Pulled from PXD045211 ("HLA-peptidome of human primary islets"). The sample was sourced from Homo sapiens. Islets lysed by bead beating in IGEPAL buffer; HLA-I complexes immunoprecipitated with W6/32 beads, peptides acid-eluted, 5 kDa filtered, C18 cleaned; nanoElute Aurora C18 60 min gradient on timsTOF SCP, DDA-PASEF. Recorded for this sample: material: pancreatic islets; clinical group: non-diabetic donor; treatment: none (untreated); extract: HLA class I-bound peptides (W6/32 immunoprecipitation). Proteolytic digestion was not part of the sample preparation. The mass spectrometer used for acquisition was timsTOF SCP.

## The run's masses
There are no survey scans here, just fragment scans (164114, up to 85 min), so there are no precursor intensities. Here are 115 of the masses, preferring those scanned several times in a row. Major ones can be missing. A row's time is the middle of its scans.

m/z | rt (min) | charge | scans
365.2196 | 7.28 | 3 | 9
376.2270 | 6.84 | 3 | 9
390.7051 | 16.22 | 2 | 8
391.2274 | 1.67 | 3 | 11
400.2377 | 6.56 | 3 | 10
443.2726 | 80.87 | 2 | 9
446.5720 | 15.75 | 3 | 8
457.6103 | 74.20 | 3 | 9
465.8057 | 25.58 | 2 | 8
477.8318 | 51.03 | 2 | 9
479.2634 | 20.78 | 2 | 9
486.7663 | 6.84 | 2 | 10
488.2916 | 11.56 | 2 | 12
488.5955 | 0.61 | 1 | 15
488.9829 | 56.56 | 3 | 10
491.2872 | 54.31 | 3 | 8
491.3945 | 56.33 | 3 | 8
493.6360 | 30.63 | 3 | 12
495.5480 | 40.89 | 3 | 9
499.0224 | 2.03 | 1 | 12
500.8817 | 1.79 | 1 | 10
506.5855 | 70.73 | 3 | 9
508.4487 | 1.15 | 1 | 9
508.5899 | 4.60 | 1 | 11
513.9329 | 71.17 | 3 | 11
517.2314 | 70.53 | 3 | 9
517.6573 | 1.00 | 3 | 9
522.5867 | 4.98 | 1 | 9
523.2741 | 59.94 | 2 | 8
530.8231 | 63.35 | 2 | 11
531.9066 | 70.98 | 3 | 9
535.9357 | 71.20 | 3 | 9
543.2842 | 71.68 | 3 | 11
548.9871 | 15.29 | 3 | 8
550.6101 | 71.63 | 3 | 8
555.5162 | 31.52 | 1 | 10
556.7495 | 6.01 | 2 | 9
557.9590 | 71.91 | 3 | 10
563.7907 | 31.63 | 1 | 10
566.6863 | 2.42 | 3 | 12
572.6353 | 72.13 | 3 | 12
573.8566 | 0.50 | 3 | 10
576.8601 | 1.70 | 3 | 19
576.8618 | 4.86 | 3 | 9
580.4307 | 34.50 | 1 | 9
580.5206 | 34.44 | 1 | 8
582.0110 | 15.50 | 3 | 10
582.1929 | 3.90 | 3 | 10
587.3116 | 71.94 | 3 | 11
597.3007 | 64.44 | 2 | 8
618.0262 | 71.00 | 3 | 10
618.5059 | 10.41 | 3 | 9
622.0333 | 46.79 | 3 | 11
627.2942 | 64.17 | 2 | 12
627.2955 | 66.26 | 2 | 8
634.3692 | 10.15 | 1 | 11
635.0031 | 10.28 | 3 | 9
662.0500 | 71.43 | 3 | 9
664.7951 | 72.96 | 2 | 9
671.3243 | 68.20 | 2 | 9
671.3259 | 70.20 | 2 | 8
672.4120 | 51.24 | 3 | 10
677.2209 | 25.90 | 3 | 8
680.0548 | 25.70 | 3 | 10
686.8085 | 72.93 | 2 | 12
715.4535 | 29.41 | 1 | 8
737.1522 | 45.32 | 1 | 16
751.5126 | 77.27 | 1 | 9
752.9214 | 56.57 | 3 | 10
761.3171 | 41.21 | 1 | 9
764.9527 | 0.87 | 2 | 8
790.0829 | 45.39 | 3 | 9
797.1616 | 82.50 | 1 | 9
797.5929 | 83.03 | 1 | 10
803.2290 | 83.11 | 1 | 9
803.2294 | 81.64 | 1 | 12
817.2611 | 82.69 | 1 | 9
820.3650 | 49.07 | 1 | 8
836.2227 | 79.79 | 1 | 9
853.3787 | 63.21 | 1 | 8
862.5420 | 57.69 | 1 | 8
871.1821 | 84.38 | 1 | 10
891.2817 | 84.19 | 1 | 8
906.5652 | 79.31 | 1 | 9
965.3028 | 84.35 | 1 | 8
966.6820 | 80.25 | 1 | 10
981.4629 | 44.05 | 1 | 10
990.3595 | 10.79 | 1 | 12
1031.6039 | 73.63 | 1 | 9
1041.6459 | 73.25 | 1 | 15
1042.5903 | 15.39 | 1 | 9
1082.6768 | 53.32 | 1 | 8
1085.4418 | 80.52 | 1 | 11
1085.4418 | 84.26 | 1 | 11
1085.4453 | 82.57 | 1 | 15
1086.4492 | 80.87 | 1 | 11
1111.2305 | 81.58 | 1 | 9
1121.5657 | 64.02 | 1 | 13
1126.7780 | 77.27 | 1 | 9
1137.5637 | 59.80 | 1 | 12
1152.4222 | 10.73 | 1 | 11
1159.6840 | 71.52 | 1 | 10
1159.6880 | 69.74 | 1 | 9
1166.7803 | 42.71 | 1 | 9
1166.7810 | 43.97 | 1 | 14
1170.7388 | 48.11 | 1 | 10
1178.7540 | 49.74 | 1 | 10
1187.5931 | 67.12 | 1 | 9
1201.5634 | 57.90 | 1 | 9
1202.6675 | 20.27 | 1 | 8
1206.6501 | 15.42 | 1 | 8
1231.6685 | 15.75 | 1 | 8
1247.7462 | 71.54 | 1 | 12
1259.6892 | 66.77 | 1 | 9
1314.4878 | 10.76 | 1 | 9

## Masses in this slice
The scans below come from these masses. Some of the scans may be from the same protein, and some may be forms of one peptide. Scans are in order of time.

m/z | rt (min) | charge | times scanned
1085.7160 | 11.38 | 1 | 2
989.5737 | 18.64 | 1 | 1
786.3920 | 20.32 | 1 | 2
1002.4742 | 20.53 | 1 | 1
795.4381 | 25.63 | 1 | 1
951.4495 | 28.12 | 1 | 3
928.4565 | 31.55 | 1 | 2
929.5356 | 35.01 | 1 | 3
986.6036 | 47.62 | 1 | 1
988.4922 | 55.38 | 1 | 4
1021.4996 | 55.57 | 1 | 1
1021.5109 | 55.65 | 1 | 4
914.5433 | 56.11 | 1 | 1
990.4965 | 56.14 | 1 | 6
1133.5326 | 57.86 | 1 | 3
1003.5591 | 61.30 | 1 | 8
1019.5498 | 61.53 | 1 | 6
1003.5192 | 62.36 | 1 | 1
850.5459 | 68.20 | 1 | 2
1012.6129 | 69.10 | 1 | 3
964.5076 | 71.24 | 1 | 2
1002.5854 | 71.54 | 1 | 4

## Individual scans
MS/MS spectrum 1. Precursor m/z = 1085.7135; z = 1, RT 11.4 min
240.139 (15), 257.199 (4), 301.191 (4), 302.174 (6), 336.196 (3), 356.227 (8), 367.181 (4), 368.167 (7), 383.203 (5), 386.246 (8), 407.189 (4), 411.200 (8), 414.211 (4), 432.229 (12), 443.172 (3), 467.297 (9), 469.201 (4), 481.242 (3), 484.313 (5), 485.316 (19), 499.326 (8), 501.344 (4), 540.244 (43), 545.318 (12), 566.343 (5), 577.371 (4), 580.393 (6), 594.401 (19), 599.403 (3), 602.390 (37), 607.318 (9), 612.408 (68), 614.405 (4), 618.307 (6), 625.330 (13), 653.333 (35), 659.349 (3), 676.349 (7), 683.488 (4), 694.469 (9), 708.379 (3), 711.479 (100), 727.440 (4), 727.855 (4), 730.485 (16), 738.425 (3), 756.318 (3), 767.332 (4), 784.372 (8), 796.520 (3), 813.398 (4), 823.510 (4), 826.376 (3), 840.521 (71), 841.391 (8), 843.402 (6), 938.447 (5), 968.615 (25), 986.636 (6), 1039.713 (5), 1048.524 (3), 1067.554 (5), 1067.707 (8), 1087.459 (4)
Top hit: ILEKKVEKV
Confidence: 0.99
Ion assignments: 257.199 = int KK; 386.246 = int EKK; 484.313 = b_4; 485.316 = int EKKV; 499.326 = int LEKK; 594.401 = b_5-H2O; 602.390 = y_5; 612.408 = b_5; 683.488 = a_6; 711.479 = b_6; 730.485 = y_6; 840.521 = b_7; 968.615 = b_8

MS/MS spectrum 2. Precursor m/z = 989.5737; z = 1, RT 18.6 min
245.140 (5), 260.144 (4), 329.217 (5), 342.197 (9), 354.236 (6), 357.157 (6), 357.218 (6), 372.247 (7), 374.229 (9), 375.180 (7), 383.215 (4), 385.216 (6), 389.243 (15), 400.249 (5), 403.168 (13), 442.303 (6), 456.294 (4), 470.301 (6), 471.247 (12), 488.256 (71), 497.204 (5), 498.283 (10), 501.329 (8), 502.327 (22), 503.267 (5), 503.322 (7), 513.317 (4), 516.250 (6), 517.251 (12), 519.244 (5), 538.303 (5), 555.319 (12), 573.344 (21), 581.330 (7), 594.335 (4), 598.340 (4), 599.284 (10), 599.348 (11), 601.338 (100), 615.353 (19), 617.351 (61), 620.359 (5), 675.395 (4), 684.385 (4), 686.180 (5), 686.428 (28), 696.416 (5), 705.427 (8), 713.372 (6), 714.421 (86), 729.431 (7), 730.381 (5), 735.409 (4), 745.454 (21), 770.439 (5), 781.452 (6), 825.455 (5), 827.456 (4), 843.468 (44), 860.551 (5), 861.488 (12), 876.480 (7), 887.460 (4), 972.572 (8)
Top hit: IMKDILEK
Confidence: 0.98
Ion assignments: 245.140 = b_2; 260.144 = int MK; 357.218 = int KDI; 389.243 = y_3; 470.301 = int KDIL; 471.247 = int DILE; 488.256 = b_4; 502.327 = y_4; 503.322 = y_4 isotope; 573.344 = a_5; 599.348 = y_5-H2O; 601.338 = b_5; 617.351 = y_5; 686.428 = a_6; 696.416 = b_6-H2O; 714.421 = b_6; 745.454 = y_6; 825.455 = b_7-H2O; 843.468 = b_7; 876.480 = y_7; 972.572 = p-NH3

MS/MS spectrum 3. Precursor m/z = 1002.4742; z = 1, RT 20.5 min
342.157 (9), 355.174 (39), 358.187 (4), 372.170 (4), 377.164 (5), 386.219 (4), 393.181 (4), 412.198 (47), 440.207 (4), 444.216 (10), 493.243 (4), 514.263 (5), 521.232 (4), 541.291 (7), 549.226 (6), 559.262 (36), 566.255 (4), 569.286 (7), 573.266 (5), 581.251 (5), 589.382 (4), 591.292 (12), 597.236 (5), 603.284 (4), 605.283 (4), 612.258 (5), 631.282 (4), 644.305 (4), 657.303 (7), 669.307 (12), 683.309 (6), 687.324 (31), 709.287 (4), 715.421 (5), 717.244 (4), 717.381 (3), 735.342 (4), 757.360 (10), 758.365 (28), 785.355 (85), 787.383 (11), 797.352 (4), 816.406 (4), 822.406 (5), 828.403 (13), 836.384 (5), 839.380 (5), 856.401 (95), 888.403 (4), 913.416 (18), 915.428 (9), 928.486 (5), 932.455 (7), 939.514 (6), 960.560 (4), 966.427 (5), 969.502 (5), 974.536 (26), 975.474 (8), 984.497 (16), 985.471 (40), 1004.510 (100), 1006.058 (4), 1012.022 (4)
Top hit: SEVQFGHAGA
Confidence: 0.99
Ion assignments: 342.157 = int FGH; 355.174 = y_4; 412.198 = y_5; 444.216 = b_4; 559.262 = y_6; 573.266 = b_5-H2O; 591.292 = b_5; 631.282 = b_6-NH3; 687.324 = y_7; 757.360 = a_7; 785.355 = b_7; 828.403 = a_8; 839.380 = b_8-NH3; 856.401 = b_8; 913.416 = b_9; 915.428 = y_9; 985.471 = p-NH3

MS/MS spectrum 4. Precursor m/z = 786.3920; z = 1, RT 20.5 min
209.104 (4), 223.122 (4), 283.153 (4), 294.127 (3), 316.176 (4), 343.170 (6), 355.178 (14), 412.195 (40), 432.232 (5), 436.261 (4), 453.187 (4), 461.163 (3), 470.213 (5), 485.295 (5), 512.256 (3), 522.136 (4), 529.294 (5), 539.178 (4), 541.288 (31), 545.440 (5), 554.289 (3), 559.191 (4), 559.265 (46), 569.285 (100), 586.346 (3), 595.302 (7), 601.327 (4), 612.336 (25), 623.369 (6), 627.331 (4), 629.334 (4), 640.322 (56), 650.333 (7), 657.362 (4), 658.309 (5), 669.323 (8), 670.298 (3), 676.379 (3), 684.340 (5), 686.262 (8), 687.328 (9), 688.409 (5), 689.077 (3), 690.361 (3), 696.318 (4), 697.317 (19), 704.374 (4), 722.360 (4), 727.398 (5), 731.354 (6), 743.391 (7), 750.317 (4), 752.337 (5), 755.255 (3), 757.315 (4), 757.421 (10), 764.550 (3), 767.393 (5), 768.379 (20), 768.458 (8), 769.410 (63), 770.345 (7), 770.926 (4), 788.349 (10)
Against scan 3, the neutral mass is about 216.08 Da lighter. The peaks in common include that scan's y_4, y_5, y_6 and y_7. Moved by the same mass: scan 3's b_7 to 569.285 (b_5 here), b_8 to 640.322 (b_6 here).
Top hit: VQFGHAGA
Confidence: 0.98
Ion assignments: 209.104 = int HA; 355.178 = y_4; 412.195 = y_5; 432.232 = b_4; 470.213 = int QFGH; 541.288 = a_5; 559.265 = y_6; 569.285 = b_5; 612.336 = a_6; 640.322 = b_6; 670.298 = y_7-NH3; 687.328 = y_7; 768.379 = p-H2O

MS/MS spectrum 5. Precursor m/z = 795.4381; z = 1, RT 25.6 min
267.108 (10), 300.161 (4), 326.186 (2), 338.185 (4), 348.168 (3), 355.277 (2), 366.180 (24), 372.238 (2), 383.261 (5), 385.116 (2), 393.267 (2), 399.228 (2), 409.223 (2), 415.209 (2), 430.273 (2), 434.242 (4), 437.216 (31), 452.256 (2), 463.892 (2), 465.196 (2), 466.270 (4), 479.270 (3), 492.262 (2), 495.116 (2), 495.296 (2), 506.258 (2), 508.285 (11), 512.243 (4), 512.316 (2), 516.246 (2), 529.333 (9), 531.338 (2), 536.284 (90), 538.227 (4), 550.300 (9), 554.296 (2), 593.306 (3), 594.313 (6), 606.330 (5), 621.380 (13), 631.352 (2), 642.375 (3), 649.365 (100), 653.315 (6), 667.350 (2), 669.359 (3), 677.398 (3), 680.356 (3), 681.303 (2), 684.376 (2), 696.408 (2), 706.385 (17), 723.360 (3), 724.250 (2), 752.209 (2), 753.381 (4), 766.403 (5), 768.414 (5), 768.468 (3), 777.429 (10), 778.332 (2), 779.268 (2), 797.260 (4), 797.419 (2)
Top hit: HEVAVLGA
Confidence: 0.95
Ion assignments: 267.108 = b_2; 338.185 = a_3; 366.180 = b_3; 383.261 = int VAVL; 399.228 = int EVAV; 409.223 = a_4; 430.273 = y_5; 437.216 = b_4; 508.285 = a_5; 529.333 = y_6; 536.284 = b_5; 621.380 = a_6; 631.352 = b_6-H2O; 649.365 = b_6; 706.385 = b_7; 777.429 = p-H2O

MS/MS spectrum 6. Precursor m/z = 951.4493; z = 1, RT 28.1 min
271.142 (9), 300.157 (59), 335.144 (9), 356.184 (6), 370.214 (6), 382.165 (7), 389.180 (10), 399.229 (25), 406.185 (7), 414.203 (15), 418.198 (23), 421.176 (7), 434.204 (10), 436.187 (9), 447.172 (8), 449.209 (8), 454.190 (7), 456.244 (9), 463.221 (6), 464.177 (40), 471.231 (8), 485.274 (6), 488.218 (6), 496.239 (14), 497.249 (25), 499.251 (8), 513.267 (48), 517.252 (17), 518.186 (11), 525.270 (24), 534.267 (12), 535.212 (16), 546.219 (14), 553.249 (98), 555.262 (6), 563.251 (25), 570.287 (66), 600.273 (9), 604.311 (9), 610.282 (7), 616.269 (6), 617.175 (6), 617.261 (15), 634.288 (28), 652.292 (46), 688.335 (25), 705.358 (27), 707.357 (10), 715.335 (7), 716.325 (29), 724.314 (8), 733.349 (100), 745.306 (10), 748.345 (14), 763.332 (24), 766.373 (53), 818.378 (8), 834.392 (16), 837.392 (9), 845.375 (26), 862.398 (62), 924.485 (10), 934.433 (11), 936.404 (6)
Top hit: AEVVNGYEA
Confidence: 0.99
Ion assignments: 271.142 = int VNG; 300.157 = b_3; 370.214 = int VVNG; 382.165 = y_3; 399.229 = b_4; 421.176 = y_4-H2O; 434.204 = int VNGY; 464.177 = int NGYE; 485.274 = a_5; 496.239 = b_5-NH3; 513.267 = b_5; 535.212 = y_5-H2O; 553.249 = b_6-NH3; 570.287 = b_6; 634.288 = y_6-H2O; 652.292 = y_6; 705.358 = a_7; 715.335 = b_7-H2O; 716.325 = b_7-NH3; 733.349 = b_7; 834.392 = a_8; 845.375 = b_8-NH3; 862.398 = b_8; 934.433 = p-NH3

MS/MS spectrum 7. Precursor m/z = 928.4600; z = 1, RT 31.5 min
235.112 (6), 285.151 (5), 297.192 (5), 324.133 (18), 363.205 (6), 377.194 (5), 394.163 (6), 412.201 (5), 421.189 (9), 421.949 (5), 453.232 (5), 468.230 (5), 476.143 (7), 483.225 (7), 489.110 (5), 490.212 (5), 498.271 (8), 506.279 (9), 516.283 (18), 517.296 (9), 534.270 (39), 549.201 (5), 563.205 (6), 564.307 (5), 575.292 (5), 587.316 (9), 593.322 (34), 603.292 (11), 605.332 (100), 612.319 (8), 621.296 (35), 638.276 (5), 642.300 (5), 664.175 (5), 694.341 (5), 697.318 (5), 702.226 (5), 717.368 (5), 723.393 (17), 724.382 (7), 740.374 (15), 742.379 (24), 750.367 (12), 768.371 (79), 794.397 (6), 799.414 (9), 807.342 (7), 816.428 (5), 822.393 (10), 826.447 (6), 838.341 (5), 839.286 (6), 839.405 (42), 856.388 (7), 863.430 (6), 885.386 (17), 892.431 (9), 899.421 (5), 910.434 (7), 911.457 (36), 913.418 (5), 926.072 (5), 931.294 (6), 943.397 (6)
Top hit: GEHPLSFAA
Confidence: 0.99
Ion assignments: 235.112 = int SF; 324.133 = b_3; 377.194 = y_4-H2O; 421.189 = b_4; 506.279 = a_5; 516.283 = int PLSFA; 534.270 = b_5; 587.316 = y_6-H2O; 603.292 = b_6-H2O; 605.332 = y_6; 621.296 = b_6; 724.382 = y_7-H2O; 740.374 = a_7; 742.379 = y_7; 750.367 = b_7-H2O; 768.371 = b_7; 839.405 = b_8; 910.434 = p-H2O

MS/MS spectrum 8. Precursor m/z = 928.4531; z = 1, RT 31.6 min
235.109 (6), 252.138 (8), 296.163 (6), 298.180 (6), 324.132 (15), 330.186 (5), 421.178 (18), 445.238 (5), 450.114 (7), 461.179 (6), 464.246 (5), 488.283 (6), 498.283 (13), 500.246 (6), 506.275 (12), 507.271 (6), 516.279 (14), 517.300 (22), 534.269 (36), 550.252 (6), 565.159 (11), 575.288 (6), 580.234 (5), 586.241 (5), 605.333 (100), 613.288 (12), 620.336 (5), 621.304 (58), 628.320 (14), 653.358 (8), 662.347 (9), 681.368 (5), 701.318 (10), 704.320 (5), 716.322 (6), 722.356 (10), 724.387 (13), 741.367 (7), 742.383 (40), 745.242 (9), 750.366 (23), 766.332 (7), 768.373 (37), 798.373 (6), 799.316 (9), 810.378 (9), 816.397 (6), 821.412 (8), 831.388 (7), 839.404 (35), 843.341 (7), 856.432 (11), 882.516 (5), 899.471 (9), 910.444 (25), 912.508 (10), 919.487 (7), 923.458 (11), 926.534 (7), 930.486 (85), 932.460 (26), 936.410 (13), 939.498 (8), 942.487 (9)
The same precursor as scan 7 and at about the same time. The peaks in common include that scan's b_3, b_4, b_5, b_6, b_7, b_8, y_6 and y_7.
Top hit: GEHPLSFAA
Confidence: 0.99
Ion assignments: 235.109 = int SF; 298.180 = int PLS; 324.132 = b_3; 421.178 = b_4; 506.275 = a_5; 507.271 = a_5 isotope; 516.279 = int PLSFA; 534.269 = b_5; 605.333 = y_6; 621.304 = b_6; 724.387 = y_7-H2O; 742.383 = y_7; 750.366 = b_7-H2O; 768.373 = b_7; 821.412 = b_8-H2O; 839.404 = b_8; 910.444 = p-H2O

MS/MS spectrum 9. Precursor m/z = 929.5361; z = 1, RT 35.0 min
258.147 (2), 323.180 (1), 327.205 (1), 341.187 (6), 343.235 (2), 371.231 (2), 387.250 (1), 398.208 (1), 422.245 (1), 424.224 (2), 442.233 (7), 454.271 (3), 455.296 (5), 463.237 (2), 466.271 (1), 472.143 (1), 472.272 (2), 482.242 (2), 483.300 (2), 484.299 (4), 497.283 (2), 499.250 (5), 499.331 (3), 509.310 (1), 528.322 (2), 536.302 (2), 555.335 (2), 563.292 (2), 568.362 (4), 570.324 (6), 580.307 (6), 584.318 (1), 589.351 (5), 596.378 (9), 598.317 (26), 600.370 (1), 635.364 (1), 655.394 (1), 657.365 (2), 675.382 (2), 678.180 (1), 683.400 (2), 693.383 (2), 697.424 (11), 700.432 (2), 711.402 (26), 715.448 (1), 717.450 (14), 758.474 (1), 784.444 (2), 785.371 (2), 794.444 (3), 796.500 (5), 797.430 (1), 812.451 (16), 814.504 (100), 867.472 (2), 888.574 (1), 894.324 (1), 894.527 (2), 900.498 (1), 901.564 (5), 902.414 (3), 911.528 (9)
Top hit: DPKTGVLTV
Confidence: 0.99
Ion assignments: 258.147 = int TGV; 327.205 = int PKT; 371.231 = int TGVL; 424.224 = b_4-H2O; 442.233 = b_4; 483.300 = int PKTGV; 499.250 = b_5; 570.324 = a_6; 580.307 = b_6-H2O; 589.351 = y_6; 596.378 = int PKTGVL; 598.317 = b_6; 683.400 = a_7; 711.402 = b_7; 717.450 = y_7; 794.444 = b_8-H2O; 796.500 = y_8-H2O; 812.451 = b_8; 814.504 = y_8; 911.528 = p-H2O

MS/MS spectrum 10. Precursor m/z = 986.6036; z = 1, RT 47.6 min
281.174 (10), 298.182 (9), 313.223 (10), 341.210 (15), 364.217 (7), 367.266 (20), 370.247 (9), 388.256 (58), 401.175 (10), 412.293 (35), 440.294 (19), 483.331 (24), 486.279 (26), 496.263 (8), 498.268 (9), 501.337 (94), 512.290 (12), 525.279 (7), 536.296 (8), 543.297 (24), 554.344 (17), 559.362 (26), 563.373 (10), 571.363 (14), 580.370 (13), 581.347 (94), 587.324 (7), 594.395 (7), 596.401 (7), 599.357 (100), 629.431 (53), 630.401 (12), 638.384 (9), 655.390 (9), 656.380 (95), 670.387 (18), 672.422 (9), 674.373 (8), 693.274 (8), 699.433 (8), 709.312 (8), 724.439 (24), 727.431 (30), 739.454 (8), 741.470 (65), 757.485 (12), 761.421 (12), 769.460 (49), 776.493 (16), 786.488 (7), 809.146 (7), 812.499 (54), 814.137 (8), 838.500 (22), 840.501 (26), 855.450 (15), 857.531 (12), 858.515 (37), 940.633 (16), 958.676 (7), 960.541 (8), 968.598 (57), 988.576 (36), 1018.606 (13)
Top hit: [Gln->pyro-Glu]-QVFKLGLAK
Confidence: 0.99
Ion assignments: 313.223 = y_3-H2O; 370.247 = y_4-H2O; 388.256 = y_4; 412.293 = int KLGL; 486.279 = b_4; 501.337 = y_5; 571.363 = a_5; 581.347 = b_5-H2O; 599.357 = b_5; 629.431 = y_6; 656.380 = b_6; 741.470 = a_7; 769.460 = b_7; 776.493 = y_7; 812.499 = a_8; 840.501 = b_8; 968.598 = p-H2O

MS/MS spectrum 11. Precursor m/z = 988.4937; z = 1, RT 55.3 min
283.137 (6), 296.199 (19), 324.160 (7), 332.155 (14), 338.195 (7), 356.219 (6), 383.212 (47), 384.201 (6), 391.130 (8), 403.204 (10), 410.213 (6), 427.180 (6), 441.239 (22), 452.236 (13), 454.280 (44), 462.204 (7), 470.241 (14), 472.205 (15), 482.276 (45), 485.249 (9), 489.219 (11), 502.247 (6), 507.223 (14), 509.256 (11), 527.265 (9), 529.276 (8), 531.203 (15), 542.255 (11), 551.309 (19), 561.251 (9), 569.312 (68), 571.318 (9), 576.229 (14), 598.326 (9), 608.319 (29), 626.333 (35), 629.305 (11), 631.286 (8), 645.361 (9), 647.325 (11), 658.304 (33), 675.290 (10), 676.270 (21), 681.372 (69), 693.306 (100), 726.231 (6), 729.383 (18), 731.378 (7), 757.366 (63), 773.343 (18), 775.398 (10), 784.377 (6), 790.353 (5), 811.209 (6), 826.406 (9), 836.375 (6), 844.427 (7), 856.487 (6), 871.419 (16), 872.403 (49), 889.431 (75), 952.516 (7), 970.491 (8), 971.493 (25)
Top hit: VPVWSGMNV
Confidence: 0.99
Ion assignments: 296.199 = b_3; 383.212 = int PVW; 454.280 = a_4; 470.241 = int PVWS; 482.276 = b_4; 489.219 = y_5-H2O; 507.223 = y_5; 527.265 = int PVWSG; 569.312 = b_5; 608.319 = b_6-H2O; 626.333 = b_6; 658.304 = int PVWSGM; 675.290 = y_6-H2O; 693.306 = y_6; 729.383 = a_7; 757.366 = b_7; 871.419 = b_8; 872.403 = y_8-NH3; 889.431 = y_8; 970.491 = p-H2O

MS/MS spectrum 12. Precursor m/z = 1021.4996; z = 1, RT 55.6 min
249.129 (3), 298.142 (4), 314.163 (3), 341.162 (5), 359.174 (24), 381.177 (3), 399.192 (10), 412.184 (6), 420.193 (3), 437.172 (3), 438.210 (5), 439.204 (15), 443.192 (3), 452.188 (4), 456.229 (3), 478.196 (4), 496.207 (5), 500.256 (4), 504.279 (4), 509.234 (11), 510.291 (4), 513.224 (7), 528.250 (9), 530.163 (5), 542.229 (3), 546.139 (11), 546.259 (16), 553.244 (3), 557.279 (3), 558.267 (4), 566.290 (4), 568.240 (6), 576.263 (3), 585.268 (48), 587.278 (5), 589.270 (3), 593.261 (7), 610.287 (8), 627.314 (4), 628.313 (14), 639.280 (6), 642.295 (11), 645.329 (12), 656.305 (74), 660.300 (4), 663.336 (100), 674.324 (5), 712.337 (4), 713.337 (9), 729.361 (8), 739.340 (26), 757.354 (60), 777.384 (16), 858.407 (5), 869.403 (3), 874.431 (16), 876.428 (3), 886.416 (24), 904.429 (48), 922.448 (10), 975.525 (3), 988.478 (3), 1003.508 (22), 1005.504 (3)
Top hit: FPNPEATFV
Confidence: 0.99
Ion assignments: 249.129 = int TF; 298.142 = int PEA; 359.174 = b_3; 399.192 = int PEAT; 412.184 = int NPEA; 438.210 = b_4-H2O; 439.204 = b_4-NH3; 456.229 = b_4; 509.234 = int PNPEA; 546.259 = int PEATF; 557.279 = a_5; 566.290 = y_5; 568.240 = b_5-NH3; 585.268 = b_5; 610.287 = int PNPEAT; 628.313 = a_6; 639.280 = b_6-NH3; 645.329 = y_6-H2O; 656.305 = b_6; 663.336 = y_6; 729.361 = a_7; 739.340 = b_7-H2O; 757.354 = b_7; 777.384 = y_7; 874.431 = y_8; 876.428 = a_8; 886.416 = b_8-H2O; 904.429 = b_8; 1003.508 = p-H2O

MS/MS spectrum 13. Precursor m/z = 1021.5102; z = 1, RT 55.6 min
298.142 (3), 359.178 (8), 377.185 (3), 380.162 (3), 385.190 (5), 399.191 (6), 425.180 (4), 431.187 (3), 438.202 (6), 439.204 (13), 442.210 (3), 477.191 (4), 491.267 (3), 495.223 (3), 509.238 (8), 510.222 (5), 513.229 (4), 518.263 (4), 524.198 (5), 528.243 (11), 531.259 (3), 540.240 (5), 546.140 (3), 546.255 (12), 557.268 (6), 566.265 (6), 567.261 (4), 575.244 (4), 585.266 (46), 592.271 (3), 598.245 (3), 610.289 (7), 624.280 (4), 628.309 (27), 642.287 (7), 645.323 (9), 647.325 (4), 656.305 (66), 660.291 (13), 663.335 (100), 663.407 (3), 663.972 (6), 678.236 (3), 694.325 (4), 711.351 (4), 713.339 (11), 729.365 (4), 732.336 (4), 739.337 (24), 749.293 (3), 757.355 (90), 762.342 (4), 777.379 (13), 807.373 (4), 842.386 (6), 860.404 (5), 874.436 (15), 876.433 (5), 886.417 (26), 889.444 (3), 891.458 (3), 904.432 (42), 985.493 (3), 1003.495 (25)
The same precursor as scan 12 and at about the same time. Recurring here: scan 12's b_3, b_5, b_6, b_7, b_8, y_6, y_7 and y_8.
Top hit: FPNPEATFV
Confidence: 0.99
Ion assignments: 298.142 = int PEA; 359.178 = b_3; 399.191 = int PEAT; 438.202 = int PNPE; 439.204 = b_4-NH3; 509.238 = int PNPEA; 546.255 = int PEATF; 557.268 = a_5; 567.261 = b_5-H2O; 585.266 = b_5; 610.289 = int PNPEAT; 628.309 = a_6; 645.323 = y_6-H2O; 656.305 = b_6; 663.335 = y_6; 729.365 = a_7; 739.337 = b_7-H2O; 757.355 = b_7; 777.379 = y_7; 874.436 = y_8; 876.433 = a_8; 886.417 = b_8-H2O; 904.432 = b_8; 1003.495 = p-H2O

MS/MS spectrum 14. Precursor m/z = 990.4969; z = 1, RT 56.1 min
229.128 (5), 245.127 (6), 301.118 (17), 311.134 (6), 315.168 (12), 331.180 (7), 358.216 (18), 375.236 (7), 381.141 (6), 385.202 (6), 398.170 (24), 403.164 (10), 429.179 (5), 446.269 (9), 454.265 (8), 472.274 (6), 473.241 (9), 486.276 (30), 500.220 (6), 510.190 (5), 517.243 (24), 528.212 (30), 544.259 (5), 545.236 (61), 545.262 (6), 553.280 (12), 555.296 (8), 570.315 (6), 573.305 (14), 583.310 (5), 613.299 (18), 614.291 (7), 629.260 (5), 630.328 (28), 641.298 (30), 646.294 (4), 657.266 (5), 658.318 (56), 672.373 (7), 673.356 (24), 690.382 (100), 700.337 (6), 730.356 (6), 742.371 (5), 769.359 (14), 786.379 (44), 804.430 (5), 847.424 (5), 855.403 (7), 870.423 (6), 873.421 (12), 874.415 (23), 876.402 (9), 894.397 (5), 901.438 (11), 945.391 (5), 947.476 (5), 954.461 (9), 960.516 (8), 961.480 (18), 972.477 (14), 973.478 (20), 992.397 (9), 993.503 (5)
Top hit: DANPFLQSV
Confidence: 0.99
Ion assignments: 245.127 = int PF; 301.118 = b_3; 315.168 = y_3-H2O; 358.216 = int PFL; 381.141 = b_4-NH3; 398.170 = b_4; 446.269 = y_4; 486.276 = int PFLQ; 517.243 = a_5; 528.212 = b_5-NH3; 545.236 = b_5; 573.305 = int PFLQS; 630.328 = a_6; 641.298 = b_6-NH3; 658.318 = b_6; 672.373 = y_6-H2O; 673.356 = y_6-NH3; 690.382 = y_6; 769.359 = b_7-NH3; 786.379 = b_7; 804.430 = y_7; 855.403 = b_8-H2O; 873.421 = b_8; 972.477 = p-H2O; 973.478 = p-NH3

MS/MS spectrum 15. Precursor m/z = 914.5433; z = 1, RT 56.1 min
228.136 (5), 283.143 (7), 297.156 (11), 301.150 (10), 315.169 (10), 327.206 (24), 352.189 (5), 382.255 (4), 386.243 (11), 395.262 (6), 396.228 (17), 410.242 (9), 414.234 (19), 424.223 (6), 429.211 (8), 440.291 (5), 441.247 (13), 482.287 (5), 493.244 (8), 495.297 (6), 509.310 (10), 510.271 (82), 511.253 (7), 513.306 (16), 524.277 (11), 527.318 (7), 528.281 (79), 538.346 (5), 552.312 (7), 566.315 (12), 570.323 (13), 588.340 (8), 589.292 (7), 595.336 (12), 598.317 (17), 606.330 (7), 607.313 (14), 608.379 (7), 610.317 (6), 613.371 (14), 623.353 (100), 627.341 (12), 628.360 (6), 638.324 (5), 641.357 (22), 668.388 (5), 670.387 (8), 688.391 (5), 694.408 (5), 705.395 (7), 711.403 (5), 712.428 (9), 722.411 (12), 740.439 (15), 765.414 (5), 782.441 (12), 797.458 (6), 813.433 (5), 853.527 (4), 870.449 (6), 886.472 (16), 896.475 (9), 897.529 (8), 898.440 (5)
Top hit: NIVNSIVGV
Confidence: 0.99
Ion assignments: 228.136 = b_2; 283.143 = int VNS-H2O; 297.156 = int NSI-H2O; 301.150 = int VNS; 315.169 = int NSI; 327.206 = b_3; 414.234 = int IVNS; 424.223 = b_4-NH3; 441.247 = b_4; 510.271 = b_5-H2O; 511.253 = b_5-NH3; 528.281 = b_5; 570.323 = y_6-H2O; 588.340 = y_6; 623.353 = b_6-H2O; 670.387 = y_7-NH3; 740.439 = b_7; 797.458 = b_8

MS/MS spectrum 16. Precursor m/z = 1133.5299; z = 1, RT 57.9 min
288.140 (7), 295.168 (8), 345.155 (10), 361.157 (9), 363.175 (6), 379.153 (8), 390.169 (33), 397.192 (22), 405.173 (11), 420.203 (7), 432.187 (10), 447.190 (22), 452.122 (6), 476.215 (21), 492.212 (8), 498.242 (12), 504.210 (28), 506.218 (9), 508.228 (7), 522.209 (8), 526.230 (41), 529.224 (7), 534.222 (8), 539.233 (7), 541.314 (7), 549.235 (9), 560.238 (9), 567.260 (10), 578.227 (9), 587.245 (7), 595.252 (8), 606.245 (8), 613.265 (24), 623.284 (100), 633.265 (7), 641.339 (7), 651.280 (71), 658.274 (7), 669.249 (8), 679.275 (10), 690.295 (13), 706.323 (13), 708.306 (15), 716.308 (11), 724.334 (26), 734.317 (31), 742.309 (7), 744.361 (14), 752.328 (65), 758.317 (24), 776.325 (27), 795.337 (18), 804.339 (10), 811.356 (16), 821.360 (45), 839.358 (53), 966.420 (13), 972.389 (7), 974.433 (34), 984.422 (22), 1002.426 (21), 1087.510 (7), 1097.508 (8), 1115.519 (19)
Top hit: PEYGGFTSYI
Confidence: 0.99
Ion assignments: 295.168 = y_2; 390.169 = b_3; 447.190 = b_4; 476.215 = a_5; 504.210 = b_5; 623.284 = a_6; 633.265 = b_6-H2O; 651.280 = b_6; 724.334 = a_7; 734.317 = b_7-H2O; 744.361 = y_7; 752.328 = b_7; 811.356 = a_8; 821.360 = b_8-H2O; 839.358 = b_8; 974.433 = a_9; 984.422 = b_9-H2O; 1002.426 = b_9; 1115.519 = p-H2O

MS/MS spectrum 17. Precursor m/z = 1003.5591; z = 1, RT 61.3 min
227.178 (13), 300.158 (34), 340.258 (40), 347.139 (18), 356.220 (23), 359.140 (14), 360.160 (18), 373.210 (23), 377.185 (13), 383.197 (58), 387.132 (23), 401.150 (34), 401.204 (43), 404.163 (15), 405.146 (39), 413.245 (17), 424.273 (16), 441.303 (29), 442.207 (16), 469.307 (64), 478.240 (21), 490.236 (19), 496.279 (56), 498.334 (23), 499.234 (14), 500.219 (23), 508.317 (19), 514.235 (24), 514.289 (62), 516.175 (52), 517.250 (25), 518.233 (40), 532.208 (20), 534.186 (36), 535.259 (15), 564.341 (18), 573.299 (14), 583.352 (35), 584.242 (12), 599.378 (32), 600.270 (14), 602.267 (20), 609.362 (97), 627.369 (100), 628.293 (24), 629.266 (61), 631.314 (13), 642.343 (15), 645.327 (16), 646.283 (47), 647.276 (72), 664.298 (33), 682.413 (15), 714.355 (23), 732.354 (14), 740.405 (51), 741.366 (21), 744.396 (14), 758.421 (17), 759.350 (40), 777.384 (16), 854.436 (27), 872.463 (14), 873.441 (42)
Top hit: ILLEGTMNL
Confidence: 0.99
Ion assignments: 227.178 = b_2; 300.158 = int LEG; 340.258 = b_3; 347.139 = int TMN; 356.220 = int LLE; 377.185 = y_3; 401.204 = int LEGT; 404.163 = int GTMN; 413.245 = int LLEG; 469.307 = b_4; 478.240 = y_4; 508.317 = b_5-H2O; 517.250 = y_5-H2O; 518.233 = y_5-NH3; 535.259 = y_5; 599.378 = a_6; 609.362 = b_6-H2O; 627.369 = b_6; 646.283 = y_6-H2O; 647.276 = y_6-NH3; 664.298 = y_6; 740.405 = b_7-H2O; 758.421 = b_7; 777.384 = y_7; 854.436 = b_8-H2O; 872.463 = b_8; 873.441 = y_8-NH3

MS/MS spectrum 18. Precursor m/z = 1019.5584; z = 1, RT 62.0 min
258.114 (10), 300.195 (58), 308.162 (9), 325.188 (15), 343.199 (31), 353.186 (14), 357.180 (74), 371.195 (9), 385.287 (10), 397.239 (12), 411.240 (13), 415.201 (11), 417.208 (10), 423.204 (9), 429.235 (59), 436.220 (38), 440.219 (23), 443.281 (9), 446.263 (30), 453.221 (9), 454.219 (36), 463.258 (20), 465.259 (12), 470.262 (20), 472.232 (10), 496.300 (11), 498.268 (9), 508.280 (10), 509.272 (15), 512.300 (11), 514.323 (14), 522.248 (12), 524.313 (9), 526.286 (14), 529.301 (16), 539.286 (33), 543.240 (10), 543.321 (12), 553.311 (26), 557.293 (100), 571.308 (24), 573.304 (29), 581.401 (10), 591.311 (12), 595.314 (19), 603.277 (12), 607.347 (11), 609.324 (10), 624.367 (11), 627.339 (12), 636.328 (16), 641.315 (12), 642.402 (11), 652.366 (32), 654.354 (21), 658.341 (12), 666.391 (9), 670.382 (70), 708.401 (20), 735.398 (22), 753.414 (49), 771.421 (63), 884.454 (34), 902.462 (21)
Top hit: SLVEQLTMV
Confidence: 0.99
Ion assignments: 300.195 = b_3; 325.188 = int QLT-H2O; 343.199 = int QLT; 353.186 = int EQL-H2O; 357.180 = int VEQ; 371.195 = int EQL; 429.235 = b_4; 463.258 = y_4; 470.262 = int LVEQ; 529.301 = a_5; 539.286 = b_5-H2O; 557.293 = b_5; 573.304 = y_5-H2O; 591.311 = y_5; 652.366 = b_6-H2O; 670.382 = b_6; 753.414 = b_7-H2O; 771.421 = b_7; 884.454 = b_8-H2O; 902.462 = b_8

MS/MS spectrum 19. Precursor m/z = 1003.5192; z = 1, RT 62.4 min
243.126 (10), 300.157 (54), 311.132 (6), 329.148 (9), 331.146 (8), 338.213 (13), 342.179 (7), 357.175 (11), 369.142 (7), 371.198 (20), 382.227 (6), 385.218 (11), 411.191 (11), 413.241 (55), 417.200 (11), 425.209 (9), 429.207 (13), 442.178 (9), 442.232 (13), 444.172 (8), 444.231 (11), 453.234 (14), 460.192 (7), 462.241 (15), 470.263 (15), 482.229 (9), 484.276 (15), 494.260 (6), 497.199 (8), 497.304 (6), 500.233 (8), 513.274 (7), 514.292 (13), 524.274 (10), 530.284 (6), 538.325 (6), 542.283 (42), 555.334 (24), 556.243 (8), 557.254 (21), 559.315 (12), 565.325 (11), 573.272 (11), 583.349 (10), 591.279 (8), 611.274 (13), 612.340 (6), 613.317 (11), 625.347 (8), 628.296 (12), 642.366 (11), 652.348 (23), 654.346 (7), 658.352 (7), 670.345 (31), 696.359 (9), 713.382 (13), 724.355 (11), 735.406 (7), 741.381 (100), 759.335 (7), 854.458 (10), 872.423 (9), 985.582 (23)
Top hit: DALLEQAMI
Confidence: 0.99
Ion assignments: 300.157 = b_3; 311.132 = int EQA-H2O; 329.148 = int EQA; 331.146 = int QAM; 371.198 = int LEQ; 413.241 = b_4; 442.232 = int LEQA; 444.231 = y_4-H2O; 460.192 = int EQAM; 462.241 = y_4; 484.276 = int LLEQ; 514.292 = a_5; 524.274 = b_5-H2O; 542.283 = b_5; 573.272 = y_5-H2O; 591.279 = y_5; 670.345 = b_6; 713.382 = a_7; 724.355 = b_7-NH3; 741.381 = b_7; 872.423 = b_8

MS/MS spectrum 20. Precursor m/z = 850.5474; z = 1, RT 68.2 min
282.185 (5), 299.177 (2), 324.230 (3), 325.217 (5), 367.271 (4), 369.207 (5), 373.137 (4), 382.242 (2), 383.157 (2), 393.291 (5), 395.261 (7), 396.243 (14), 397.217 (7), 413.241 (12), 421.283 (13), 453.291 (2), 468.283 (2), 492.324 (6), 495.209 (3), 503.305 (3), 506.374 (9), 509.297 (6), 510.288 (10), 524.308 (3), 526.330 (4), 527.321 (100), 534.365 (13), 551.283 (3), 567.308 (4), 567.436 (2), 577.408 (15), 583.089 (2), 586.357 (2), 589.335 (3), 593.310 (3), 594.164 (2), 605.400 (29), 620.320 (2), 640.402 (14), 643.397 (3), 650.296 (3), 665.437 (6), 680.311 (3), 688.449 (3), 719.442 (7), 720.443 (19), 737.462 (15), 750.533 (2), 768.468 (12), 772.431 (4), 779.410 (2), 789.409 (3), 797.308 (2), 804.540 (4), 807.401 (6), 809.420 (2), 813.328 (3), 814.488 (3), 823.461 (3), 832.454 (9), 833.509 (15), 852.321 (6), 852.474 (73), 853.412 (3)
Top hit: LPLPLANI
Confidence: 0.98
Ion assignments: 282.185 = int PLA; 299.177 = y_3-H2O; 324.230 = b_3; 393.291 = a_4; 395.261 = int LPLA; 413.241 = y_4-NH3; 421.283 = b_4; 492.324 = int PLPLA; 506.374 = a_5; 510.288 = y_5-NH3; 527.321 = y_5; 534.365 = b_5; 577.408 = a_6; 605.400 = b_6; 640.402 = y_6; 719.442 = b_7; 720.443 = y_7-NH3; 737.462 = y_7; 833.509 = p-NH3

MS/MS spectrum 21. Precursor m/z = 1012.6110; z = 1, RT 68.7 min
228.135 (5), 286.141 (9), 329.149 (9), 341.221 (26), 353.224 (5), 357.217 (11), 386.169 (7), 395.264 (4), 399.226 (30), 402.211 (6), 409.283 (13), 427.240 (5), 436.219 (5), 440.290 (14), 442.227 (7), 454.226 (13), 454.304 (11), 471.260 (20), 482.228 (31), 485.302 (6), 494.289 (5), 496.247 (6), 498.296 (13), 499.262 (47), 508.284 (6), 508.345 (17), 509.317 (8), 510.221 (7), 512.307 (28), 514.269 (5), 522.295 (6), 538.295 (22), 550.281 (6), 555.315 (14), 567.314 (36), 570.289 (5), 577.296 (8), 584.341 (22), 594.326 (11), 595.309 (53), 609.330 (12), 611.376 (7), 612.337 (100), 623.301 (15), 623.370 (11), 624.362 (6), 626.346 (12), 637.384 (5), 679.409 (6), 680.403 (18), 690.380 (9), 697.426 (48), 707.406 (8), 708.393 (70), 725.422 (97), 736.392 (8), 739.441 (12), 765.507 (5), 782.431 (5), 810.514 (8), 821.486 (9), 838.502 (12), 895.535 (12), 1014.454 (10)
Top hit: ILNVDGLIGV
Confidence: 0.99
Ion assignments: 228.135 = int LN; 286.141 = int DGL; 329.149 = int NVD; 341.221 = b_3; 386.169 = int NVDG; 399.226 = int DGLI; 440.290 = b_4; 442.227 = int LNVD; 538.295 = b_5-NH3; 555.315 = b_5; 584.341 = a_6; 594.326 = b_6-H2O; 595.309 = b_6-NH3; 612.337 = b_6; 697.426 = a_7; 707.406 = b_7-H2O; 708.393 = b_7-NH3; 725.422 = b_7; 810.514 = a_8; 821.486 = b_8-NH3; 838.502 = b_8; 895.535 = b_9

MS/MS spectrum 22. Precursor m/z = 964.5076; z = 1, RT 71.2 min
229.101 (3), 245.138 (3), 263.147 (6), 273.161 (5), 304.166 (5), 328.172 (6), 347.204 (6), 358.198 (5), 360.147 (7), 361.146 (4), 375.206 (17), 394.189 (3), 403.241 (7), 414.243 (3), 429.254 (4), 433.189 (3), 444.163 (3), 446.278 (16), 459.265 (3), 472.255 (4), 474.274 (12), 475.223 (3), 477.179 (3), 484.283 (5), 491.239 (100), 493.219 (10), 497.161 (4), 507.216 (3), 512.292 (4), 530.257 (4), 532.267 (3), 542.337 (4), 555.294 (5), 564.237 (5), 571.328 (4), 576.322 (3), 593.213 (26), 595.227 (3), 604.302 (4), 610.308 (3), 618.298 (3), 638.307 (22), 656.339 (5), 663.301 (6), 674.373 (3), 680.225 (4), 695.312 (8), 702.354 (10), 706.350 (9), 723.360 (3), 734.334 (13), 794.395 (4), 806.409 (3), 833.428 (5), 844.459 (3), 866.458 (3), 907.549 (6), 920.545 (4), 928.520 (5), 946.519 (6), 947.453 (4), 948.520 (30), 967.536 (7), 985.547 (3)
Top hit: VAVGFPMMI
Confidence: 0.99
Ion assignments: 245.138 = y_2-H2O; 263.147 = y_2; 304.166 = int VGF; 360.147 = int PMM; 375.206 = int AVGF; 394.189 = y_3; 433.189 = int GFPM; 446.278 = a_5; 474.274 = b_5; 491.239 = y_4; 507.216 = int FPMM; 571.328 = b_6; 638.307 = y_5; 674.373 = a_7; 695.312 = y_6; 702.354 = b_7; 794.395 = y_7; 833.428 = b_8; 946.519 = p-H2O; 947.453 = p-NH3

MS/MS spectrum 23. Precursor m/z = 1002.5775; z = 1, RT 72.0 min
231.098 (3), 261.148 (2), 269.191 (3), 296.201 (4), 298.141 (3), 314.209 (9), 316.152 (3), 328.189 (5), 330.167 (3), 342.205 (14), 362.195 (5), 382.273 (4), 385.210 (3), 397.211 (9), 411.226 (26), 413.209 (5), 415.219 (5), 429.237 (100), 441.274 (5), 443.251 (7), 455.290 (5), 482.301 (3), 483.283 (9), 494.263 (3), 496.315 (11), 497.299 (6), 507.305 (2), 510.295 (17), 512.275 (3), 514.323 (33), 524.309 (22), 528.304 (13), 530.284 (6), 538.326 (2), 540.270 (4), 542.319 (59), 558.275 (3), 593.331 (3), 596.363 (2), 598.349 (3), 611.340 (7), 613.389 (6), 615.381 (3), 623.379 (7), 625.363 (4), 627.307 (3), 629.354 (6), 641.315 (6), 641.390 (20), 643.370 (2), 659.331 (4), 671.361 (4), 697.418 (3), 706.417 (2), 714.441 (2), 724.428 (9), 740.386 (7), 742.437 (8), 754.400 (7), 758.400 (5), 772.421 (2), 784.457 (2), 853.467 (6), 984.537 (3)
Top hit: SLIDIVTEI
Confidence: 0.99
Ion assignments: 231.098 = int TE; 261.148 = y_2; 314.209 = b_3; 328.189 = int DIV; 330.167 = int VTE; 342.205 = int LID; 362.195 = y_3; 411.226 = b_4-H2O; 429.237 = b_4; 441.274 = int IDIV; 443.251 = y_4-H2O; 455.290 = int LIDI; 514.323 = a_5; 524.309 = b_5-H2O; 542.319 = b_5; 613.389 = a_6; 623.379 = b_6-H2O; 641.390 = b_6; 671.361 = y_6-H2O; 714.441 = a_7; 724.428 = b_7-H2O; 742.437 = b_7; 784.457 = y_7-H2O; 853.467 = b_8-H2O

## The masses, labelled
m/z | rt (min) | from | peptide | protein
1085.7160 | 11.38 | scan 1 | ILEKKVEKV | HSP90AA1
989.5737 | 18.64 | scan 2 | IMKDILEK | HSP90AA1
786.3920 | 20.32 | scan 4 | VQFGHAGA | ACLY
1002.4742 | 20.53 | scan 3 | SEVQFGHAGA | ACLY
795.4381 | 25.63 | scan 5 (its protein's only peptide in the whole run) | HEVAVLGA | IFITM3 (rests on one peptide)
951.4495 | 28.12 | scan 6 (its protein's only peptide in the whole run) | AEVVNGYEA | ANKRD13A (rests on one peptide)
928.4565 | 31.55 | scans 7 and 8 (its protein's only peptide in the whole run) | GEHPLSFAA | TRPV5 (or a close relative) (rests on one peptide)
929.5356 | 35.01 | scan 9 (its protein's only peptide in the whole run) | DPKTGVLTV | P4HA2 (rests on one peptide)
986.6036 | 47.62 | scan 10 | [Gln->pyro-Glu]-QVFKLGLAK | RPS9
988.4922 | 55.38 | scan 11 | VPVWSGMNV | LDHA
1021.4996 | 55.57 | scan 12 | FPNPEATFV | SUPT16H
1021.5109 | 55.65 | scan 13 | FPNPEATFV | SUPT16H
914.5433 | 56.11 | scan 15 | NIVNSIVGV | SLC38A10
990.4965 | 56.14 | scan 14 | DANPFLQSV | MED15
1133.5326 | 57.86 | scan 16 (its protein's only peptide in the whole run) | PEYGGFTSYI | OGFOD1 (rests on one peptide)
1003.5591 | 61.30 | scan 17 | ILLEGTMNL | MED24
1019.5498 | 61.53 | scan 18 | SLVEQLTMV | MED24
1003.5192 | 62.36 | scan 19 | DALLEQAMI | MED24
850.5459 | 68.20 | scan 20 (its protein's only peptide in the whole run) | LPLPLANI | ZNF579 (rests on one peptide)
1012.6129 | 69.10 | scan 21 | ILNVDGLIGV | ACLY
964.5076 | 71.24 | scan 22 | VAVGFPMMI | SLC38A10
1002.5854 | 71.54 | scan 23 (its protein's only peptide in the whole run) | SLIDIVTEI | IP6K2 (rests on one peptide)

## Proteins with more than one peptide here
- Scans 1 and 2: 2 peptides of Heat shock protein HSP 90-alpha (HSP90AA1, P07900). These scans cover residues 574-586 of its 732 residues.
- Scans 3, 4 and 21: 3 peptides of ATP-citrate synthase (ACLY, P53396). These scans cover residues 754-763 and 1022-1031 of its 1101 residues.
- Scans 15 and 22: 2 peptides of Solute carrier family 38 member 10 (SLC38A10, Q9HBR0). These scans cover residues 14-22 and 281-289 of its 1119 residues.
- Scans 17, 18 and 19: 3 peptides of Mediator of RNA polymerase II transcription subunit 24 (MED24, O75448). These scans cover residues 44-52, 248-256 and 262-270 of its 989 residues.